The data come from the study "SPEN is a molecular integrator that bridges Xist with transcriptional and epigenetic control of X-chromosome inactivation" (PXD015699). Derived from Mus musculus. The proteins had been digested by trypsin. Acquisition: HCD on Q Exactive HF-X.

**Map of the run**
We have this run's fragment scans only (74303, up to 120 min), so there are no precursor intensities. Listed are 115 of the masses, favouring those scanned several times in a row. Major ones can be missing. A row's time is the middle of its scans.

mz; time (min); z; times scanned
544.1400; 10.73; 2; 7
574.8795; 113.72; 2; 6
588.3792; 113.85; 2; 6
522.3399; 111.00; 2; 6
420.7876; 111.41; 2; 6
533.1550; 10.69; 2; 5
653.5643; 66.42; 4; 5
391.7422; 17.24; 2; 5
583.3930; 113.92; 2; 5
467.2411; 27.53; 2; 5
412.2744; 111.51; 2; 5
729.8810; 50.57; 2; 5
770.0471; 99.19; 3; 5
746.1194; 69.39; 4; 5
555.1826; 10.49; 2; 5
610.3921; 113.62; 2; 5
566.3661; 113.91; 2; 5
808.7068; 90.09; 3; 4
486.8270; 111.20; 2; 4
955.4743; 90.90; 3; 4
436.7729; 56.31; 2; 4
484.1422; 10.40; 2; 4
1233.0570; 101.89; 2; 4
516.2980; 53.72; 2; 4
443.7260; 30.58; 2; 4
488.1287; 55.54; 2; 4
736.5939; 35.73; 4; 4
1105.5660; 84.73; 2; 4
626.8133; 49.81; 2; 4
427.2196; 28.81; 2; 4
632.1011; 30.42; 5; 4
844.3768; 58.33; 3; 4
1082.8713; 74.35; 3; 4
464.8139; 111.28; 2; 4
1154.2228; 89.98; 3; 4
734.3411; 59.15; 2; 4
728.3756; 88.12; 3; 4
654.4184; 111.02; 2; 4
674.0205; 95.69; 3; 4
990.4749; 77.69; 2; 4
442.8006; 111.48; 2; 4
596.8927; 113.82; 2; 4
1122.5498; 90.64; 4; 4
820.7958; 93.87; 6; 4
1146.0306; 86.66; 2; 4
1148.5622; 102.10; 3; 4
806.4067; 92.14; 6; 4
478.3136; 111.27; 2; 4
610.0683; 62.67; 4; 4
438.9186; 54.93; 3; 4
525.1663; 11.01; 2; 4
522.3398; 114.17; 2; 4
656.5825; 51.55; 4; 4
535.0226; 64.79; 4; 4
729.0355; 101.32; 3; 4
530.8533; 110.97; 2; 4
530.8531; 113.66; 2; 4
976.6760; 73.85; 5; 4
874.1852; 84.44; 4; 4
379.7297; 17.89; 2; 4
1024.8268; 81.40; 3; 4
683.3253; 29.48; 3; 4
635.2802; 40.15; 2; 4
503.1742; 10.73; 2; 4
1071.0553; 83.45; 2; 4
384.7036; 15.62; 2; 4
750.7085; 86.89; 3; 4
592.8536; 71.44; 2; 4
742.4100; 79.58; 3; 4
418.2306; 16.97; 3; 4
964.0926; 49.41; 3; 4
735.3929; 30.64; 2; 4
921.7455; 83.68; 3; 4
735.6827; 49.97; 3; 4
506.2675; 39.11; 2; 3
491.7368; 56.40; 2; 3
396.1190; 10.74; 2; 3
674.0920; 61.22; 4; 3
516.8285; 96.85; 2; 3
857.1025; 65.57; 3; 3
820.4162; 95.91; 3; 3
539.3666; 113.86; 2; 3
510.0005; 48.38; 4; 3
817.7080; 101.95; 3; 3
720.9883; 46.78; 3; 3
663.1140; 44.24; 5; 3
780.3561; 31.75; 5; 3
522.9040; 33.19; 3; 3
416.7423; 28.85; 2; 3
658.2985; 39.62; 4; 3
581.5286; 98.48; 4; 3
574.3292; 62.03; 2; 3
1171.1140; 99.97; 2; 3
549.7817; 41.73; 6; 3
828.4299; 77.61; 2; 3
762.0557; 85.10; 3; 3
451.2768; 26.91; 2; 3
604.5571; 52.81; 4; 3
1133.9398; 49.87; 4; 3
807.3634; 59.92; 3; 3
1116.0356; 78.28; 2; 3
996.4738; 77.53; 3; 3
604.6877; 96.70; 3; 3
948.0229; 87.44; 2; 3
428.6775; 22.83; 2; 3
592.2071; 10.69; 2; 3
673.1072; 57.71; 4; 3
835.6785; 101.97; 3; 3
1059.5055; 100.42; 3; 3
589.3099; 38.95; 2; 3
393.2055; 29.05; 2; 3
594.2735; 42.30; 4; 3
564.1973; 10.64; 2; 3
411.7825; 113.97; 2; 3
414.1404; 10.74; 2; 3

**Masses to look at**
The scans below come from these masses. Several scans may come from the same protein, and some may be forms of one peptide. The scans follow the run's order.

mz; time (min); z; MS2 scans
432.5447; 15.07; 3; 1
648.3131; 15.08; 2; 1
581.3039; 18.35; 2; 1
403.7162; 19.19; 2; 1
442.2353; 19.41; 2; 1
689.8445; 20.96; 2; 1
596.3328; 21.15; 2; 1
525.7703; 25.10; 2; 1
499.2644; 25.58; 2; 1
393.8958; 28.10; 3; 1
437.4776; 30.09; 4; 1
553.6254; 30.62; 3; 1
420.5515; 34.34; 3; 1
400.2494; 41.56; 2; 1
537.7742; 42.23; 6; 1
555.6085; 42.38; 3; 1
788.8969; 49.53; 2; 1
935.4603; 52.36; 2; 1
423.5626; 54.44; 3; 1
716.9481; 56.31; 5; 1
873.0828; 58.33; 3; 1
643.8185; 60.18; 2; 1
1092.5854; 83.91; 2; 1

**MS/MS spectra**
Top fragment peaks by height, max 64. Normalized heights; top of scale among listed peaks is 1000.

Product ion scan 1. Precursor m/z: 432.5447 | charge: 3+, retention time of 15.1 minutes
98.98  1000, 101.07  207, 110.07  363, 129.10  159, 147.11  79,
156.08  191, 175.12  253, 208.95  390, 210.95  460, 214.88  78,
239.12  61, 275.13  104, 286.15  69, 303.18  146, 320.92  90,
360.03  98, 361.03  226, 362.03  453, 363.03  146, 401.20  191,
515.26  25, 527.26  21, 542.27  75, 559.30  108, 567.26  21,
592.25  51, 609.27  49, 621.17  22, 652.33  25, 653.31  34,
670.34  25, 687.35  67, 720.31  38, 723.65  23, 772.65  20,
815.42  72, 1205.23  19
Matches:
1. QNTHQQQQQR - very strong, 99%
Source protein: Probable JmjC domain-containing histone demethylation protein 2C (Jmjd1c, Q69ZK6)
Identified fragments:
101.07: a1
110.07: H immonium
175.12: y1
286.15: y2-NH3
303.18: y2
527.26: y8^2
542.27: y4-NH3
559.30: y4
592.25: b5-NH3
609.27: b5
670.34: y5-NH3
687.35: y5
720.31: b6-NH3
815.42: y6

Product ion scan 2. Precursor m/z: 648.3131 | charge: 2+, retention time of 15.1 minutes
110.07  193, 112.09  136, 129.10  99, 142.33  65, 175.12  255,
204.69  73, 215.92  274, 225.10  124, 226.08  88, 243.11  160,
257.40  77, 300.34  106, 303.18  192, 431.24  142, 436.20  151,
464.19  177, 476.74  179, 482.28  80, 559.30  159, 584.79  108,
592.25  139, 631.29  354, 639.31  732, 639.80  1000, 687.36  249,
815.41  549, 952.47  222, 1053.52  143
Same neutral mass as scan 1, in a different charge state and at about the same time. Recurring here: scan 1's y1, y2, y4, y5 and y6.
Matches:
1. QNTHQQQQQR - very strong, 99%
Source protein: Probable JmjC domain-containing histone demethylation protein 2C (Jmjd1c, Q69ZK6)
Identified fragments:
110.07: H immonium
112.09: R-NH3 immonium
175.12: y1
225.10: b2-H2O
226.08: b2-NH3
243.11: b2
303.18: y2
431.24: y3
464.19: b4-NH3
476.74: y7^2
559.30: y4
592.25: b5-NH3
639.31: prec-H2O^2
639.80: prec-NH3^2
687.36: y5
815.41: y6
952.47: y7
1053.52: y8

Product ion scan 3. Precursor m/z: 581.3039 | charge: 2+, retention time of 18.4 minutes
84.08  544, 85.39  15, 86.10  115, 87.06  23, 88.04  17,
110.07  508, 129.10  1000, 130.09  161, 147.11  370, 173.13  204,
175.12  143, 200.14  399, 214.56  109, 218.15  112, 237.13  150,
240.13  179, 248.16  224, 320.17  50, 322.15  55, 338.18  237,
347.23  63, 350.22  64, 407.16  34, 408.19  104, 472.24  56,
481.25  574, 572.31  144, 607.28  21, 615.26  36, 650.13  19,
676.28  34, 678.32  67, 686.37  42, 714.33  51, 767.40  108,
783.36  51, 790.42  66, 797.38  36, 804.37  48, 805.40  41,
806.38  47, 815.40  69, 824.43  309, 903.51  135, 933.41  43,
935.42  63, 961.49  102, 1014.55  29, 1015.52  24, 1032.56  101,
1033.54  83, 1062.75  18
Matches:
1. TVHGPDAHVTK - very strong, 99%
Source protein: Zinc finger protein GLI2 (Gli2, Q0VGT2) (or a close relative)
Identified fragments:
84.08: K-NH3 immonium
88.04: D immonium
110.07: H immonium
129.10: y1-H2O
130.09: y1-NH3
147.11: y1
173.13: a2
237.13: internal-VH
248.16: y2
320.17: b3-H2O
338.18: b3
347.23: y3
408.19: b8^2
472.24: y9-H2O^2
481.25: y9^2
607.28: b6
678.32: b7
767.40: y7
824.43: y8
961.49: y9
Probably co-isolated: KELSEVEKAK [z=2] - y2 218.15, b6 686.37, y8 903.51, b9 1014.55, y9 1032.56

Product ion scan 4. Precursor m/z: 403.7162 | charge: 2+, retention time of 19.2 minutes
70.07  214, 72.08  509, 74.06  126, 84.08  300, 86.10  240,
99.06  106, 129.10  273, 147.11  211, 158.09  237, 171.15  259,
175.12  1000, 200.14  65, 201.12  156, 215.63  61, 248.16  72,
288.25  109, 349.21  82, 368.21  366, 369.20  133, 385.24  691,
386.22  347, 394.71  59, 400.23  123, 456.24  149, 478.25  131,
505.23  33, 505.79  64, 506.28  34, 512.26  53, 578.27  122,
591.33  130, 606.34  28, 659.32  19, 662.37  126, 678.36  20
Matches:
1. GSALETTK - very strong, 99%
Source protein: Probable JmjC domain-containing histone demethylation protein 2C (Jmjd1c, Q69ZK6)
Identified fragments:
74.06: T immonium
84.08: K-NH3 immonium
86.10: L/I immonium
129.10: y1-H2O
147.11: y1
248.16: y2
349.21: y3
394.71: prec-H2O^2
478.25: y4
591.33: y5
662.37: y6

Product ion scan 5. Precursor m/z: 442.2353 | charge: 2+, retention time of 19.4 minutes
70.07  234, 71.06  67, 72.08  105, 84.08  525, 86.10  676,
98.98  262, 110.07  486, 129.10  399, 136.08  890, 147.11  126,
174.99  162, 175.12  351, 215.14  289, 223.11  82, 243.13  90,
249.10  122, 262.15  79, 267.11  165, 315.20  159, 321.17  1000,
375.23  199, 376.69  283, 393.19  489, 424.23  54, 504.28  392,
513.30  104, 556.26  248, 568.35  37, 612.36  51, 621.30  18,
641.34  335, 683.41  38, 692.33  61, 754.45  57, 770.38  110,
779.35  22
Matches:
1. IEHELSR - very strong, 99%
Source protein: Probable JmjC domain-containing histone demethylation protein 2C (Jmjd1c, Q69ZK6)
Identified fragments:
86.10: L/I immonium
110.07: H immonium
175.12: y1
215.14: a2
243.13: b2
249.10: internal-EH-H2O
262.15: y2
267.11: internal-EH
321.17: y5^2
375.23: y3
376.69: y6-H2O^2
504.28: y4
641.34: y5
770.38: y6

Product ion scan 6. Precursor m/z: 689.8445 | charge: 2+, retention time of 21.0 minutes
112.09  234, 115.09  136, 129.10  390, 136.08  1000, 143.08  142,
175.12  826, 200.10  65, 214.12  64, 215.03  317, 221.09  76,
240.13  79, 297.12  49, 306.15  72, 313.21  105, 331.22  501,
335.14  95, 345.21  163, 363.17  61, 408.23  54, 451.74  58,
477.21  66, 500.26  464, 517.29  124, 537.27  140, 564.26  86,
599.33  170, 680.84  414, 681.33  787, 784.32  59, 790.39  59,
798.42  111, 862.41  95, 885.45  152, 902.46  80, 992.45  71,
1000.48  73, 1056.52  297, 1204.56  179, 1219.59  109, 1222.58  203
Matches:
1. AAYGNSQAVGERR - very strong, 99%
Source protein: Probable JmjC domain-containing histone demethylation protein 2C (Jmjd1c, Q69ZK6)
Identified fragments:
112.09: R-NH3 immonium
115.09: a2
136.08: Y immonium
143.08: b2
175.12: y1
200.10: internal-QA
221.09: internal-YG
306.15: b3
313.21: y2-H2O
331.22: y2
335.14: internal-YGN
363.17: b4
408.23: y7^2
451.74: y8^2
477.21: b5
500.26: y4-NH3
517.29: y4
537.27: y10^2
599.33: y5-NH3
680.84: prec-H2O^2
681.33: prec-NH3^2
798.42: y7-NH3
862.41: b9
885.45: y8-NH3
1056.52: y10-NH3
1204.56: b12
1219.59: y11-NH3

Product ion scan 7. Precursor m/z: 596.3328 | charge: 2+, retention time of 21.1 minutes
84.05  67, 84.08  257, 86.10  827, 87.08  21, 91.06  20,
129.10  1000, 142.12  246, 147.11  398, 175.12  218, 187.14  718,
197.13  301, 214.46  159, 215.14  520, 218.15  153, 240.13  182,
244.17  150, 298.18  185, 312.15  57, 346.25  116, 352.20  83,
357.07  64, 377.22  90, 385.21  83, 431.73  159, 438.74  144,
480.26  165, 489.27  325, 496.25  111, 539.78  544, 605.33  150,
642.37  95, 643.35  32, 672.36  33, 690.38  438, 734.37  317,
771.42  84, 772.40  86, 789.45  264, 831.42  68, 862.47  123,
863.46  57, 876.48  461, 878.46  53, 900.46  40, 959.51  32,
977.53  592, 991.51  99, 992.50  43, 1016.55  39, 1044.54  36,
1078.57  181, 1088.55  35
Matches:
1. LTTSVDTQKAK - very strong, 99%
Source protein: Probable JmjC domain-containing histone demethylation protein 2C (Jmjd1c, Q69ZK6)
Identified fragments:
84.05: Q-NH3 immonium
84.08: K-NH3 immonium
86.10: L/I immonium
129.10: y1-H2O
147.11: y1
187.14: a2
197.13: b2-H2O
215.14: b2
218.15: y2
298.18: b3-H2O
346.25: y3
385.21: b4-H2O
438.74: y8^2
480.26: y9-H2O^2
489.27: y9^2
672.36: y6-H2O
690.38: y6
789.45: y7
876.48: y8
959.51: y9-H2O
977.53: y9
1078.57: y10

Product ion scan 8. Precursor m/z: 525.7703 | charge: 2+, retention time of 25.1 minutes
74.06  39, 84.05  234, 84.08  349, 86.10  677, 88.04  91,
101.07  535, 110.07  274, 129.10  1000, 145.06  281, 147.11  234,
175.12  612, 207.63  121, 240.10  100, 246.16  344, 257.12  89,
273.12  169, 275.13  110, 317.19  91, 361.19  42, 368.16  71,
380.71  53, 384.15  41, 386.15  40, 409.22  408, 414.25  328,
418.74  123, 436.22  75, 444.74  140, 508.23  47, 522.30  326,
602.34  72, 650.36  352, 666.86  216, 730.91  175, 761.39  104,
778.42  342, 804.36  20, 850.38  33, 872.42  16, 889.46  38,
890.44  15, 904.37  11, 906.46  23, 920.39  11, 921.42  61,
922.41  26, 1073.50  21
Matches:
1. SGQQQLYAR - very strong, 99%
Source protein: Zinc finger protein GLI2 (Gli2, Q0VGT2)
Identified fragments:
84.05: Q-NH3 immonium
86.10: L/I immonium
101.07: Q immonium
145.06: b2
175.12: y1
246.16: y2
257.12: internal-QQ
273.12: b3
384.15: b4-NH3
409.22: y3
522.30: y4
650.36: y5
761.39: y6-NH3
778.42: y6
889.46: y7-NH3

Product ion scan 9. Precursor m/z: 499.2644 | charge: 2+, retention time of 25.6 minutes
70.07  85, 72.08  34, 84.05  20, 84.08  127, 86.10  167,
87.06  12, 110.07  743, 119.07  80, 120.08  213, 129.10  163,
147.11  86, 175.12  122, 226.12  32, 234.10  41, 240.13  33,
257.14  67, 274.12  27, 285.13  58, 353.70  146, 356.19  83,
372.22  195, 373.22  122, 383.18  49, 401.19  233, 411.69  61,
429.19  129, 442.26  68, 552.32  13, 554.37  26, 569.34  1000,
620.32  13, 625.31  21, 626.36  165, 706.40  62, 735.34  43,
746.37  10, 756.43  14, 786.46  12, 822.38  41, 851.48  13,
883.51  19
Matches:
1. GSFHPVPTR - very strong, 99%
Source protein: Probable JmjC domain-containing histone demethylation protein 2C (Jmjd1c, Q69ZK6)
Identified fragments:
70.07: P immonium
72.08: V immonium
110.07: H immonium
120.08: F immonium
175.12: y1
257.14: internal-FH-CO
274.12: b3-H2O
285.13: internal-FH
353.70: y6^2
356.19: y3-NH3
373.22: y3
401.19: a4
429.19: b4
552.32: y5-NH3
569.34: y5
625.31: b6
706.40: y6

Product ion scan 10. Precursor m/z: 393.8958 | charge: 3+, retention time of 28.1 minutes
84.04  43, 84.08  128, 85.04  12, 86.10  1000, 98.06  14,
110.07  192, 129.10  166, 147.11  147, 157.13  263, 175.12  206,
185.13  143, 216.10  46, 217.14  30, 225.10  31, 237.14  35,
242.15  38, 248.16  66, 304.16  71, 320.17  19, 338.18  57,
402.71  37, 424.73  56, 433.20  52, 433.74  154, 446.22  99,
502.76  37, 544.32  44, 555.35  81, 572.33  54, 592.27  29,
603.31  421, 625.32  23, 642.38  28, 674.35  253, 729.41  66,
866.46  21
Matches:
1. ITVHSSPPLTK - very strong, 99%
Source protein: Probable JmjC domain-containing histone demethylation protein 2C (Jmjd1c, Q69ZK6)
Identified fragments:
84.08: K-NH3 immonium
86.10: L/I immonium
110.07: H immonium
129.10: y1-H2O
147.11: y1
225.10: internal-HS
237.14: internal-VH
248.16: y2
304.16: b6-H2O^2
320.17: internal-TVH-H2O
338.18: internal-TVH
424.73: y8-H2O^2
433.74: y8^2
555.35: y5
625.32: b6
642.38: y6
729.41: y7

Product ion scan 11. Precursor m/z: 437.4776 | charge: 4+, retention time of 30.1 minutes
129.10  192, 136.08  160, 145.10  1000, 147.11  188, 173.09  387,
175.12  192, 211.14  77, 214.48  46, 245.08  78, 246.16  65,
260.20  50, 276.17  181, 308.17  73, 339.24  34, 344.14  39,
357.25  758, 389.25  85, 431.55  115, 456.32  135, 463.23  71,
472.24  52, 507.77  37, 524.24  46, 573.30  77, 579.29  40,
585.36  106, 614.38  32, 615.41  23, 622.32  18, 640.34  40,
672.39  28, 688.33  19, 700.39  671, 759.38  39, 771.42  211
Matches:
1. GLHVQSHPSVDSNLTR - very strong, 99%
Source protein: Zinc finger protein GLI2 (Gli2, Q0VGT2)
Identified fragments:
175.12: y1
276.17: y2
308.17: b3
389.25: y3
463.23: b9-H2O^2
472.24: b9^2
573.30: y5-NH3
579.29: b11^2
622.32: b6
688.33: y6-NH3
759.38: b7

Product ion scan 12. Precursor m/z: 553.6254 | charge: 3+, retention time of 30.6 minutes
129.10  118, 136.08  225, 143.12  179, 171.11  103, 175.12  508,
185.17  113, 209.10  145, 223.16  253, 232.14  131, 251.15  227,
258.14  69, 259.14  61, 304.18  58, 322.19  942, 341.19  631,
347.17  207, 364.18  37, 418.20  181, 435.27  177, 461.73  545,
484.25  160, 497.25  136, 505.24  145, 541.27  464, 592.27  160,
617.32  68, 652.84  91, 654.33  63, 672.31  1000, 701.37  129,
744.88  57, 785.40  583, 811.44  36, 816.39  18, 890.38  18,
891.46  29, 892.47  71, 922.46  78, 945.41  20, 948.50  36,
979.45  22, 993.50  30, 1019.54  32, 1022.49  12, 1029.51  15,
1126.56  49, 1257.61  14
Matches:
1. GLSPADVAHEHLKER - very strong, 99%
Source protein: Zinc finger protein GLI2 (Gli2, Q0VGT2)
Identified fragments:
143.12: a2
171.11: b2
175.12: y1
258.14: b3
617.32: y10^2
652.84: y11^2
701.37: y12^2
744.88: y13^2
811.44: y6
948.50: y7
1019.54: y8

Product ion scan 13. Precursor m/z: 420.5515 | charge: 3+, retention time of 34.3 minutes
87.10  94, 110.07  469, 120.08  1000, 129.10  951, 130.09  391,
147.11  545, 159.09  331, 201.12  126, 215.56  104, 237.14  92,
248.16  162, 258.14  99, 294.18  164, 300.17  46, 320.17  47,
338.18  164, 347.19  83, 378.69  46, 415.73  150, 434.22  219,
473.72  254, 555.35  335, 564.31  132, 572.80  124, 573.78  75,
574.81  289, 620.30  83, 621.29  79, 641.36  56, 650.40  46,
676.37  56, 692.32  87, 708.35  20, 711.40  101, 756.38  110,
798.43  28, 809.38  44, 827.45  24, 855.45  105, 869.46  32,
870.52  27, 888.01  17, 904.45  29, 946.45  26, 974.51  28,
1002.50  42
Relative to scan 10, the neutral mass is about 79.97 Da heavier. Recurring here: that scan's y1, y2 and y5. Moved by the same mass, divided by the ion's charge: scan 10's y7 to 809.38, y8^2 to 473.72.
Matches:
1. ITVHSS[+79.9663]PPLTK - strong, 90%
2. ITVHS[+79.9663]SPPLTK - very weak, 10%
The doubt is over which residue is modified.
Source protein: Probable JmjC domain-containing histone demethylation protein 2C (Jmjd1c, Q69ZK6)
Identified fragments, assuming the first:
110.07: H immonium
129.10: y1-H2O
130.09: y1-NH3
147.11: y1
248.16: y2
320.17: internal-TVH-H2O
338.18: internal-TVH
473.72: y8^2
555.35: y5
573.78: y10^2
711.40: y7-H3PO4
809.38: y7

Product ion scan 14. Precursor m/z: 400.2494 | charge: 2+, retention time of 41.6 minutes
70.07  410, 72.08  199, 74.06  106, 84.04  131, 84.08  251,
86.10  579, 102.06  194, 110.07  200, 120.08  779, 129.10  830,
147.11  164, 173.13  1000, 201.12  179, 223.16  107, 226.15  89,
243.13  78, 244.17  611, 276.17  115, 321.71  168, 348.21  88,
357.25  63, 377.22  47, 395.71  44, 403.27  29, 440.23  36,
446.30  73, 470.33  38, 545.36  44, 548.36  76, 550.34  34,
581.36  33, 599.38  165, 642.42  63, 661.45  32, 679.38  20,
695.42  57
Matches:
1. TVELLPK - very strong, 99%
Source protein: Probable JmjC domain-containing histone demethylation protein 2C (Jmjd1c, Q69ZK6)
Identified fragments:
70.07: P immonium
72.08: V immonium
74.06: a1
84.04: E-H2O immonium
84.08: K-NH3 immonium
86.10: L/I immonium
102.06: E immonium
129.10: y1-H2O
147.11: y1
173.13: a2
201.12: b2
226.15: y2-H2O
243.13: internal-EL
244.17: y2
357.25: y3
470.33: y4
581.36: y5-H2O
599.38: y5
Probably co-isolated: FKTPELAEEFKQK [z=4] - b2 276.17, b3 377.22, y3 403.27, y4 550.34, y5 679.38

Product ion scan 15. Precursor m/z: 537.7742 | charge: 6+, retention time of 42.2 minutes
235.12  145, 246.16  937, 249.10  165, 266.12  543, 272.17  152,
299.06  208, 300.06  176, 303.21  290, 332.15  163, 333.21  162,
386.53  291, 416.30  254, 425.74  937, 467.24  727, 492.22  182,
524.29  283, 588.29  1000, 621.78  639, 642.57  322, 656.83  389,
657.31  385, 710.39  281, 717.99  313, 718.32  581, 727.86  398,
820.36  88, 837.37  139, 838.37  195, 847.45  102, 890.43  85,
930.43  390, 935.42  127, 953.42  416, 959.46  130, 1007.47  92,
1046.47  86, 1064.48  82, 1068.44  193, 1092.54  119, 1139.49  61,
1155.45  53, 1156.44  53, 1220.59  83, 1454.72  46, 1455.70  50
Matches:
1. HQPESESLVGKIPDHLPHQSASHSVTTFR - strong, 90%
Source protein: Probable JmjC domain-containing histone demethylation protein 2C (Jmjd1c, Q69ZK6)
Identified fragments:
249.10: b2-NH3
266.12: b2
492.22: b4
524.29: y4
588.29: b11-NH3^2
710.39: y6
727.86: y13^2
847.45: y7
1007.47: b9
1046.47: b10-H2O
1064.48: b10
1092.54: y10
1220.59: y11
1454.72: y13

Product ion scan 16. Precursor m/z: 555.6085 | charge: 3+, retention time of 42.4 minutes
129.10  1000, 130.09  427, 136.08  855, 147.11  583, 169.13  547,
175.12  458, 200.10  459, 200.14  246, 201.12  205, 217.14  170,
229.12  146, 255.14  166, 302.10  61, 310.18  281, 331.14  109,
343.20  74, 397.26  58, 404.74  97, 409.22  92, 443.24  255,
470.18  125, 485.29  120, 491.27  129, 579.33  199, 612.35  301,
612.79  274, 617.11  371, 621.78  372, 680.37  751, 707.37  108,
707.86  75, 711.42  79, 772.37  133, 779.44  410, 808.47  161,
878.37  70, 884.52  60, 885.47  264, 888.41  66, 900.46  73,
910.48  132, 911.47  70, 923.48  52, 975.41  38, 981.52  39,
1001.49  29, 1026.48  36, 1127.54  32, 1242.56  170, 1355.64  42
Matches:
1. [-17.0265]-QDKDVDRSVSEIYK - strong, 90%
Source protein: Probable JmjC domain-containing histone demethylation protein 2C (Jmjd1c, Q69ZK6)
Identified fragments:
129.10: y1-H2O
130.09: y1-NH3
136.08: Y immonium
147.11: y1
310.18: y2
343.20: internal-KDV
470.18: b4
491.27: y8^2
621.78: b11^2
1026.48: b9
1242.56: b11
1355.64: b12
Probably co-isolated: GAAMVTAVAYR [z=2] - y1 175.12, b3 200.10, b4 331.14, y3 409.22, y5 579.33, y6 680.37, y7 779.44, y8 910.48, y9 981.52

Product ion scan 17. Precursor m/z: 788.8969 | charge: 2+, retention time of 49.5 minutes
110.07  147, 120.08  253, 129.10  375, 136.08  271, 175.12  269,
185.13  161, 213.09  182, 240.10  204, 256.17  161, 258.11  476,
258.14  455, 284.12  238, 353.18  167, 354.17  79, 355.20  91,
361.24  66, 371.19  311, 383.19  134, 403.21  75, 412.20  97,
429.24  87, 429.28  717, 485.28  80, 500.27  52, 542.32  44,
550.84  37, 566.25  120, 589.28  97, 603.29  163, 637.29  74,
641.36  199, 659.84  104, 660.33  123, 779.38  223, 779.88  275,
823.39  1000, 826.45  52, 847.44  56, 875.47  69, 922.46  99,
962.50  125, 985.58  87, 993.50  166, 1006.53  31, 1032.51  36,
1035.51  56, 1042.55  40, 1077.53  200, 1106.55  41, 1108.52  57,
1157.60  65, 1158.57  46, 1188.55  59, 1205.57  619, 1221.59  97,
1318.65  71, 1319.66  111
Matches:
1. SGLLEDSSFPDPGKK - strong, 90%
Source protein: Zinc finger protein GLI2 (Gli2, Q0VGT2)
Identified fragments:
120.08: F immonium
129.10: y1-H2O
258.14: b3
429.28: y4
500.27: b5
641.36: y6
660.33: y12^2
779.88: prec-H2O^2
875.47: y8
962.50: y9
1077.53: y10
1188.55: y11-H2O
1319.66: y12

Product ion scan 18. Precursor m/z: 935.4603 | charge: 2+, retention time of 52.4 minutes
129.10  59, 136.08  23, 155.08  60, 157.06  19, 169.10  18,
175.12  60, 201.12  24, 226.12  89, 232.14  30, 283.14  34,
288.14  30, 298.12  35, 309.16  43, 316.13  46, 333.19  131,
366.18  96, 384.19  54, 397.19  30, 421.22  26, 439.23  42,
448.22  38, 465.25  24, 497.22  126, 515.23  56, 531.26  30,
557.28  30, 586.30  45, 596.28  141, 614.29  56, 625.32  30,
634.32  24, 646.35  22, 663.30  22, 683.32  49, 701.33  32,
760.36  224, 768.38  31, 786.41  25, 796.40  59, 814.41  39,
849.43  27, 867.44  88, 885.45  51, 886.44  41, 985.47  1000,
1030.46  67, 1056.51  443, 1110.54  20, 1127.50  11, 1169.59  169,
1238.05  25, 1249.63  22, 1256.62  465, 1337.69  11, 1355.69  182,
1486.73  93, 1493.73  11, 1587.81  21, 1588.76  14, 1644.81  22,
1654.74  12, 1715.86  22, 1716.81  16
Matches:
1. GPAGTMVSLAPQPSQDTGR - very strong, 99%
Source protein: Zinc finger protein GLI2 (Gli2, Q0VGT2)
Identified fragments:
155.08: b2
169.10: internal-PA
175.12: y1
201.12: internal-SL
226.12: b3
232.14: y2
283.14: b4
333.19: y3
366.18: b5-H2O
384.19: b5
448.22: y4
497.22: b6-H2O
515.23: b6
557.28: internal-PAGTMV
586.30: a7
596.28: b7-H2O
614.29: b7
663.30: y6
683.32: b8-H2O
701.33: b8
760.36: y7
796.40: b9-H2O
814.41: b9
867.44: b10-H2O
885.45: b10
985.47: y9
1056.51: y10
1169.59: y11
1256.62: y12
1337.69: y13-H2O
1355.69: y13
1486.73: y14
1644.81: y16

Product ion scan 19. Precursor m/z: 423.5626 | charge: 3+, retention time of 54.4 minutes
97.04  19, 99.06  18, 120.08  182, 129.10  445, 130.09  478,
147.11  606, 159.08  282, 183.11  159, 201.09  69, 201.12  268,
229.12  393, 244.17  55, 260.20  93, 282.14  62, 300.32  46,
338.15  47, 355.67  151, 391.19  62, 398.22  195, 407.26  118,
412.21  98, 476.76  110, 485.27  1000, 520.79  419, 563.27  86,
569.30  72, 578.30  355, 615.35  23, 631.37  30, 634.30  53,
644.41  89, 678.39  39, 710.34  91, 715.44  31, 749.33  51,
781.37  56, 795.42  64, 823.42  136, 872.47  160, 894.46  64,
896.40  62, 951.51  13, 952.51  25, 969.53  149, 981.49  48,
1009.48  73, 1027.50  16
Matches:
1. RYQDFLWLK - strong, 90%
Source protein: Sorting nexin-7 (Snx7, Q9CY18)
Identified fragments:
120.08: F immonium
129.10: y1-H2O
130.09: y1-NH3
147.11: y1
260.20: y2
282.14: b4^2
355.67: b5^2
412.21: b6^2
563.27: b4
710.34: b5
795.42: a6
823.42: b6
1009.48: b7

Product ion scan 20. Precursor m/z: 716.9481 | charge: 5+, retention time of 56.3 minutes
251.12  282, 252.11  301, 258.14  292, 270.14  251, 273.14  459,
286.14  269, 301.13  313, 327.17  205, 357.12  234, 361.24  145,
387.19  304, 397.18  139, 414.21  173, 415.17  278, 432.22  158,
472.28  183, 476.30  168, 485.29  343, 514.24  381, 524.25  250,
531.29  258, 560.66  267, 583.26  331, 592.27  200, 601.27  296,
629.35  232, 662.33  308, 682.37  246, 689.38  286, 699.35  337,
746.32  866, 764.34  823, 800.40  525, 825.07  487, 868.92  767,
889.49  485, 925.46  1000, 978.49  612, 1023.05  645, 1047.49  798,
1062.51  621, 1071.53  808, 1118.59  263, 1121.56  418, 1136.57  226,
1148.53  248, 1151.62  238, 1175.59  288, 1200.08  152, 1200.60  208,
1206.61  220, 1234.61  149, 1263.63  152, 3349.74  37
Matches:
1. NHYVSYMSSLSAVSVTEDQLHKRS[+79.9663]PPPETIK - moderate, 75%
2. NHYVSYMSSLSAVSVT[+79.9663]EDQLHKRSPPPETIK - very weak, 10%
The doubt is over which residue is modified.
Source protein: Probable JmjC domain-containing histone demethylation protein 2C (Jmjd1c, Q69ZK6)
Identified fragments, assuming the first:
252.11: b2
258.14: internal-SAV
361.24: y3
415.17: b3
472.28: y4-H2O
514.24: b4
583.26: b5-H2O
601.27: b5
746.32: b6-H2O
764.34: b6
800.40: y21^3
978.49: y16^2
1062.51: y18-H2O^2
1071.53: y18^2
1200.08: y21^2

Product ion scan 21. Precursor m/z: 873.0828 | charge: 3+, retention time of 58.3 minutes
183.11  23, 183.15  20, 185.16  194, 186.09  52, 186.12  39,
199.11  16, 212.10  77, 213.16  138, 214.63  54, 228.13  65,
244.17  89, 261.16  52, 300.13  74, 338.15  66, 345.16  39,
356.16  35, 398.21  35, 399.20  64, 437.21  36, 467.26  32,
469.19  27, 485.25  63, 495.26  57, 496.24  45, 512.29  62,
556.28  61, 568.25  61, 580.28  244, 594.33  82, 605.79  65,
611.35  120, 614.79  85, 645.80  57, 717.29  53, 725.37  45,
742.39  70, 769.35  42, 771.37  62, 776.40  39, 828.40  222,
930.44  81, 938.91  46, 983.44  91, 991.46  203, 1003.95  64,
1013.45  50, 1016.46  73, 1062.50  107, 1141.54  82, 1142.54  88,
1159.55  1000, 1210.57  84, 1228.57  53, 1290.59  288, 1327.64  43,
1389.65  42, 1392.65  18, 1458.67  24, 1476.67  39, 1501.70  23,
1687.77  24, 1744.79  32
Matches:
1. VLGQNVMMGPNSVMPAYGSQASHNK - very strong, 99%
Source protein: Forkhead box protein O1 (Foxo1, Q9R1E0)
Identified fragments:
185.16: a2
186.09: internal-GQ
212.10: internal-PN
213.16: b2
261.16: y2
345.16: internal-NVM
356.16: internal-GPNS
398.21: y3
399.20: internal-GQNV
485.25: y4
495.26: b5-NH3
496.24: y9^2
512.29: b5
556.28: y5
580.28: y11^2
594.33: b6-NH3
611.35: b6
645.80: y12^2
725.37: b7-NH3
742.39: b7
771.37: y7
828.40: y8
930.44: b9
991.46: y9
1003.95: y19^2
1062.50: y10
1141.54: b11
1142.54: y11-NH3
1159.55: y11
1210.57: b12-H2O
1228.57: b12
1290.59: y12
1327.64: b13
1389.65: y13
1458.67: b14
1476.67: y14
1687.77: y16
1744.79: y17

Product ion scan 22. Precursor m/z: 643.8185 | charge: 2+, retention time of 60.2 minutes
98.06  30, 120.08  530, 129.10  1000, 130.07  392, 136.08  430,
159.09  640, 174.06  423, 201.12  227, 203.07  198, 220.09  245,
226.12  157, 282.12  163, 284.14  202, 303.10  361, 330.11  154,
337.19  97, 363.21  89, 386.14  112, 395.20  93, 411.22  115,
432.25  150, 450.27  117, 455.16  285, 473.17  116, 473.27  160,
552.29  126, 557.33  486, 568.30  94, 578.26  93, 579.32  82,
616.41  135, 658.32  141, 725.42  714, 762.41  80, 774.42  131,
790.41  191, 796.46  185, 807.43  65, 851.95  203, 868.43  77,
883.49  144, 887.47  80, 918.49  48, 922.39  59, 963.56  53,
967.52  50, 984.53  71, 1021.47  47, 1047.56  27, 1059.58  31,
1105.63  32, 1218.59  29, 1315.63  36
Matches:
1. [+42.0106]-METSAPAPALEK - very strong, 99%
Source protein: Zinc finger protein GLI2 (Gli2, Q0VGT2)
Identified fragments:
129.10: y1-H2O
174.06: b1
303.10: b2
337.19: internal-APAP
363.21: y7^2
386.14: b3-H2O
411.22: internal-PALE
450.27: internal-PAPAL
473.17: b4-H2O
557.33: y5
725.42: y7
796.46: y8
883.49: y9
967.52: y10-NH3
984.53: y10
Probably co-isolated: GSHLPEADDVINSQSLMTLKPTSK [z=4] - b3 282.12, b4 395.20, y4 432.25, b9 922.39, y10 1105.63

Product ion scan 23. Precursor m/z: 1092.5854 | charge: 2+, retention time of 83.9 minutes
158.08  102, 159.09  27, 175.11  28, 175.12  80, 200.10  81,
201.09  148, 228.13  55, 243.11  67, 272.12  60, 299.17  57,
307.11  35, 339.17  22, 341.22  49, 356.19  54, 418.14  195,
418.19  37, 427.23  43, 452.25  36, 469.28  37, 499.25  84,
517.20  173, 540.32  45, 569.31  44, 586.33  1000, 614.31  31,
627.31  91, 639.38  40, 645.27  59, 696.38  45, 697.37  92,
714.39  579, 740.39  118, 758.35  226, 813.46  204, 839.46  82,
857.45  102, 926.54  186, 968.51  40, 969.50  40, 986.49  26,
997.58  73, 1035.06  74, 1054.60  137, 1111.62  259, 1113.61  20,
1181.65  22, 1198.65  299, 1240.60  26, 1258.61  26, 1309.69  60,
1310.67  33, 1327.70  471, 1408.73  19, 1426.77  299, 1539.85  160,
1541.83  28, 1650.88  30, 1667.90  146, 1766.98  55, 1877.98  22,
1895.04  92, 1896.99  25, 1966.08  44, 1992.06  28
Matches: no peptide assigned

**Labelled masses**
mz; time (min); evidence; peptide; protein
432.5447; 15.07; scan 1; QNTHQQQQQR; Jmjd1c
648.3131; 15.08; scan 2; QNTHQQQQQR; Jmjd1c
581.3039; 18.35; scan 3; TVHGPDAHVTK; Gli2 (or a close relative)
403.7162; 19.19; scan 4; GSALETTK; Jmjd1c
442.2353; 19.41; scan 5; IEHELSR; Jmjd1c
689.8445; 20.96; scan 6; AAYGNSQAVGERR; Jmjd1c
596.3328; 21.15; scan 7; LTTSVDTQKAK; Jmjd1c
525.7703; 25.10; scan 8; SGQQQLYAR; Gli2
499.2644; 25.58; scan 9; GSFHPVPTR; Jmjd1c
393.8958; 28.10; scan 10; ITVHSSPPLTK; Jmjd1c
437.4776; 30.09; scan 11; GLHVQSHPSVDSNLTR; Gli2
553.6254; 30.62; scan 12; GLSPADVAHEHLKER; Gli2
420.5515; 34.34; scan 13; ITVHSS[+79.9663]PPLTK (site uncertain); Jmjd1c
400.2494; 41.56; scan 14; TVELLPK; Jmjd1c
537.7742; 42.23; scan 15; HQPESESLVGKIPDHLPHQSASHSVTTFR; Jmjd1c
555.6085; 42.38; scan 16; [-17.0265]-QDKDVDRSVSEIYK; Jmjd1c
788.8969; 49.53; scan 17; SGLLEDSSFPDPGKK; Gli2
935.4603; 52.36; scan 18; GPAGTMVSLAPQPSQDTGR; Gli2
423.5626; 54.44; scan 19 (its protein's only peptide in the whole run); RYQDFLWLK; Snx7 (rests on one peptide)
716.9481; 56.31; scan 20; NHYVSYMSSLSAVSVTEDQLHKRS[+79.9663]PPPETIK (site uncertain); Jmjd1c
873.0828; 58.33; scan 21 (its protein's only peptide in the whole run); VLGQNVMMGPNSVMPAYGSQASHNK; Foxo1 (rests on one peptide)
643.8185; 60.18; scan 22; [+42.0106]-METSAPAPALEK; Gli2
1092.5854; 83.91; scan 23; unlabelled; -

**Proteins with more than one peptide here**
- Scans 1, 2, 4, 5, 6, 7, 9, 10, 13, 14, 15, 16 and 20: 11 peptides of Probable JmjC domain-containing histone demethylation protein 2C (Jmjd1c, Q69ZK6). These scans cover residues 116-125, 309-315, 413-443, 446-456, 479-491, 496-519, 757-767, 879-892 and 963-991 of its 2350 residues.
- Scans 3, 8, 11, 12, 17, 18 and 22: 7 peptides of Zinc finger protein GLI2 (Gli2, Q0VGT2). These scans cover residues 1-12, 17-31, 143-157, 567-577, 992-1007, 1355-1363 and 1384-1402 of its 1544 residues. 1 of the peptides could also come from a close relative.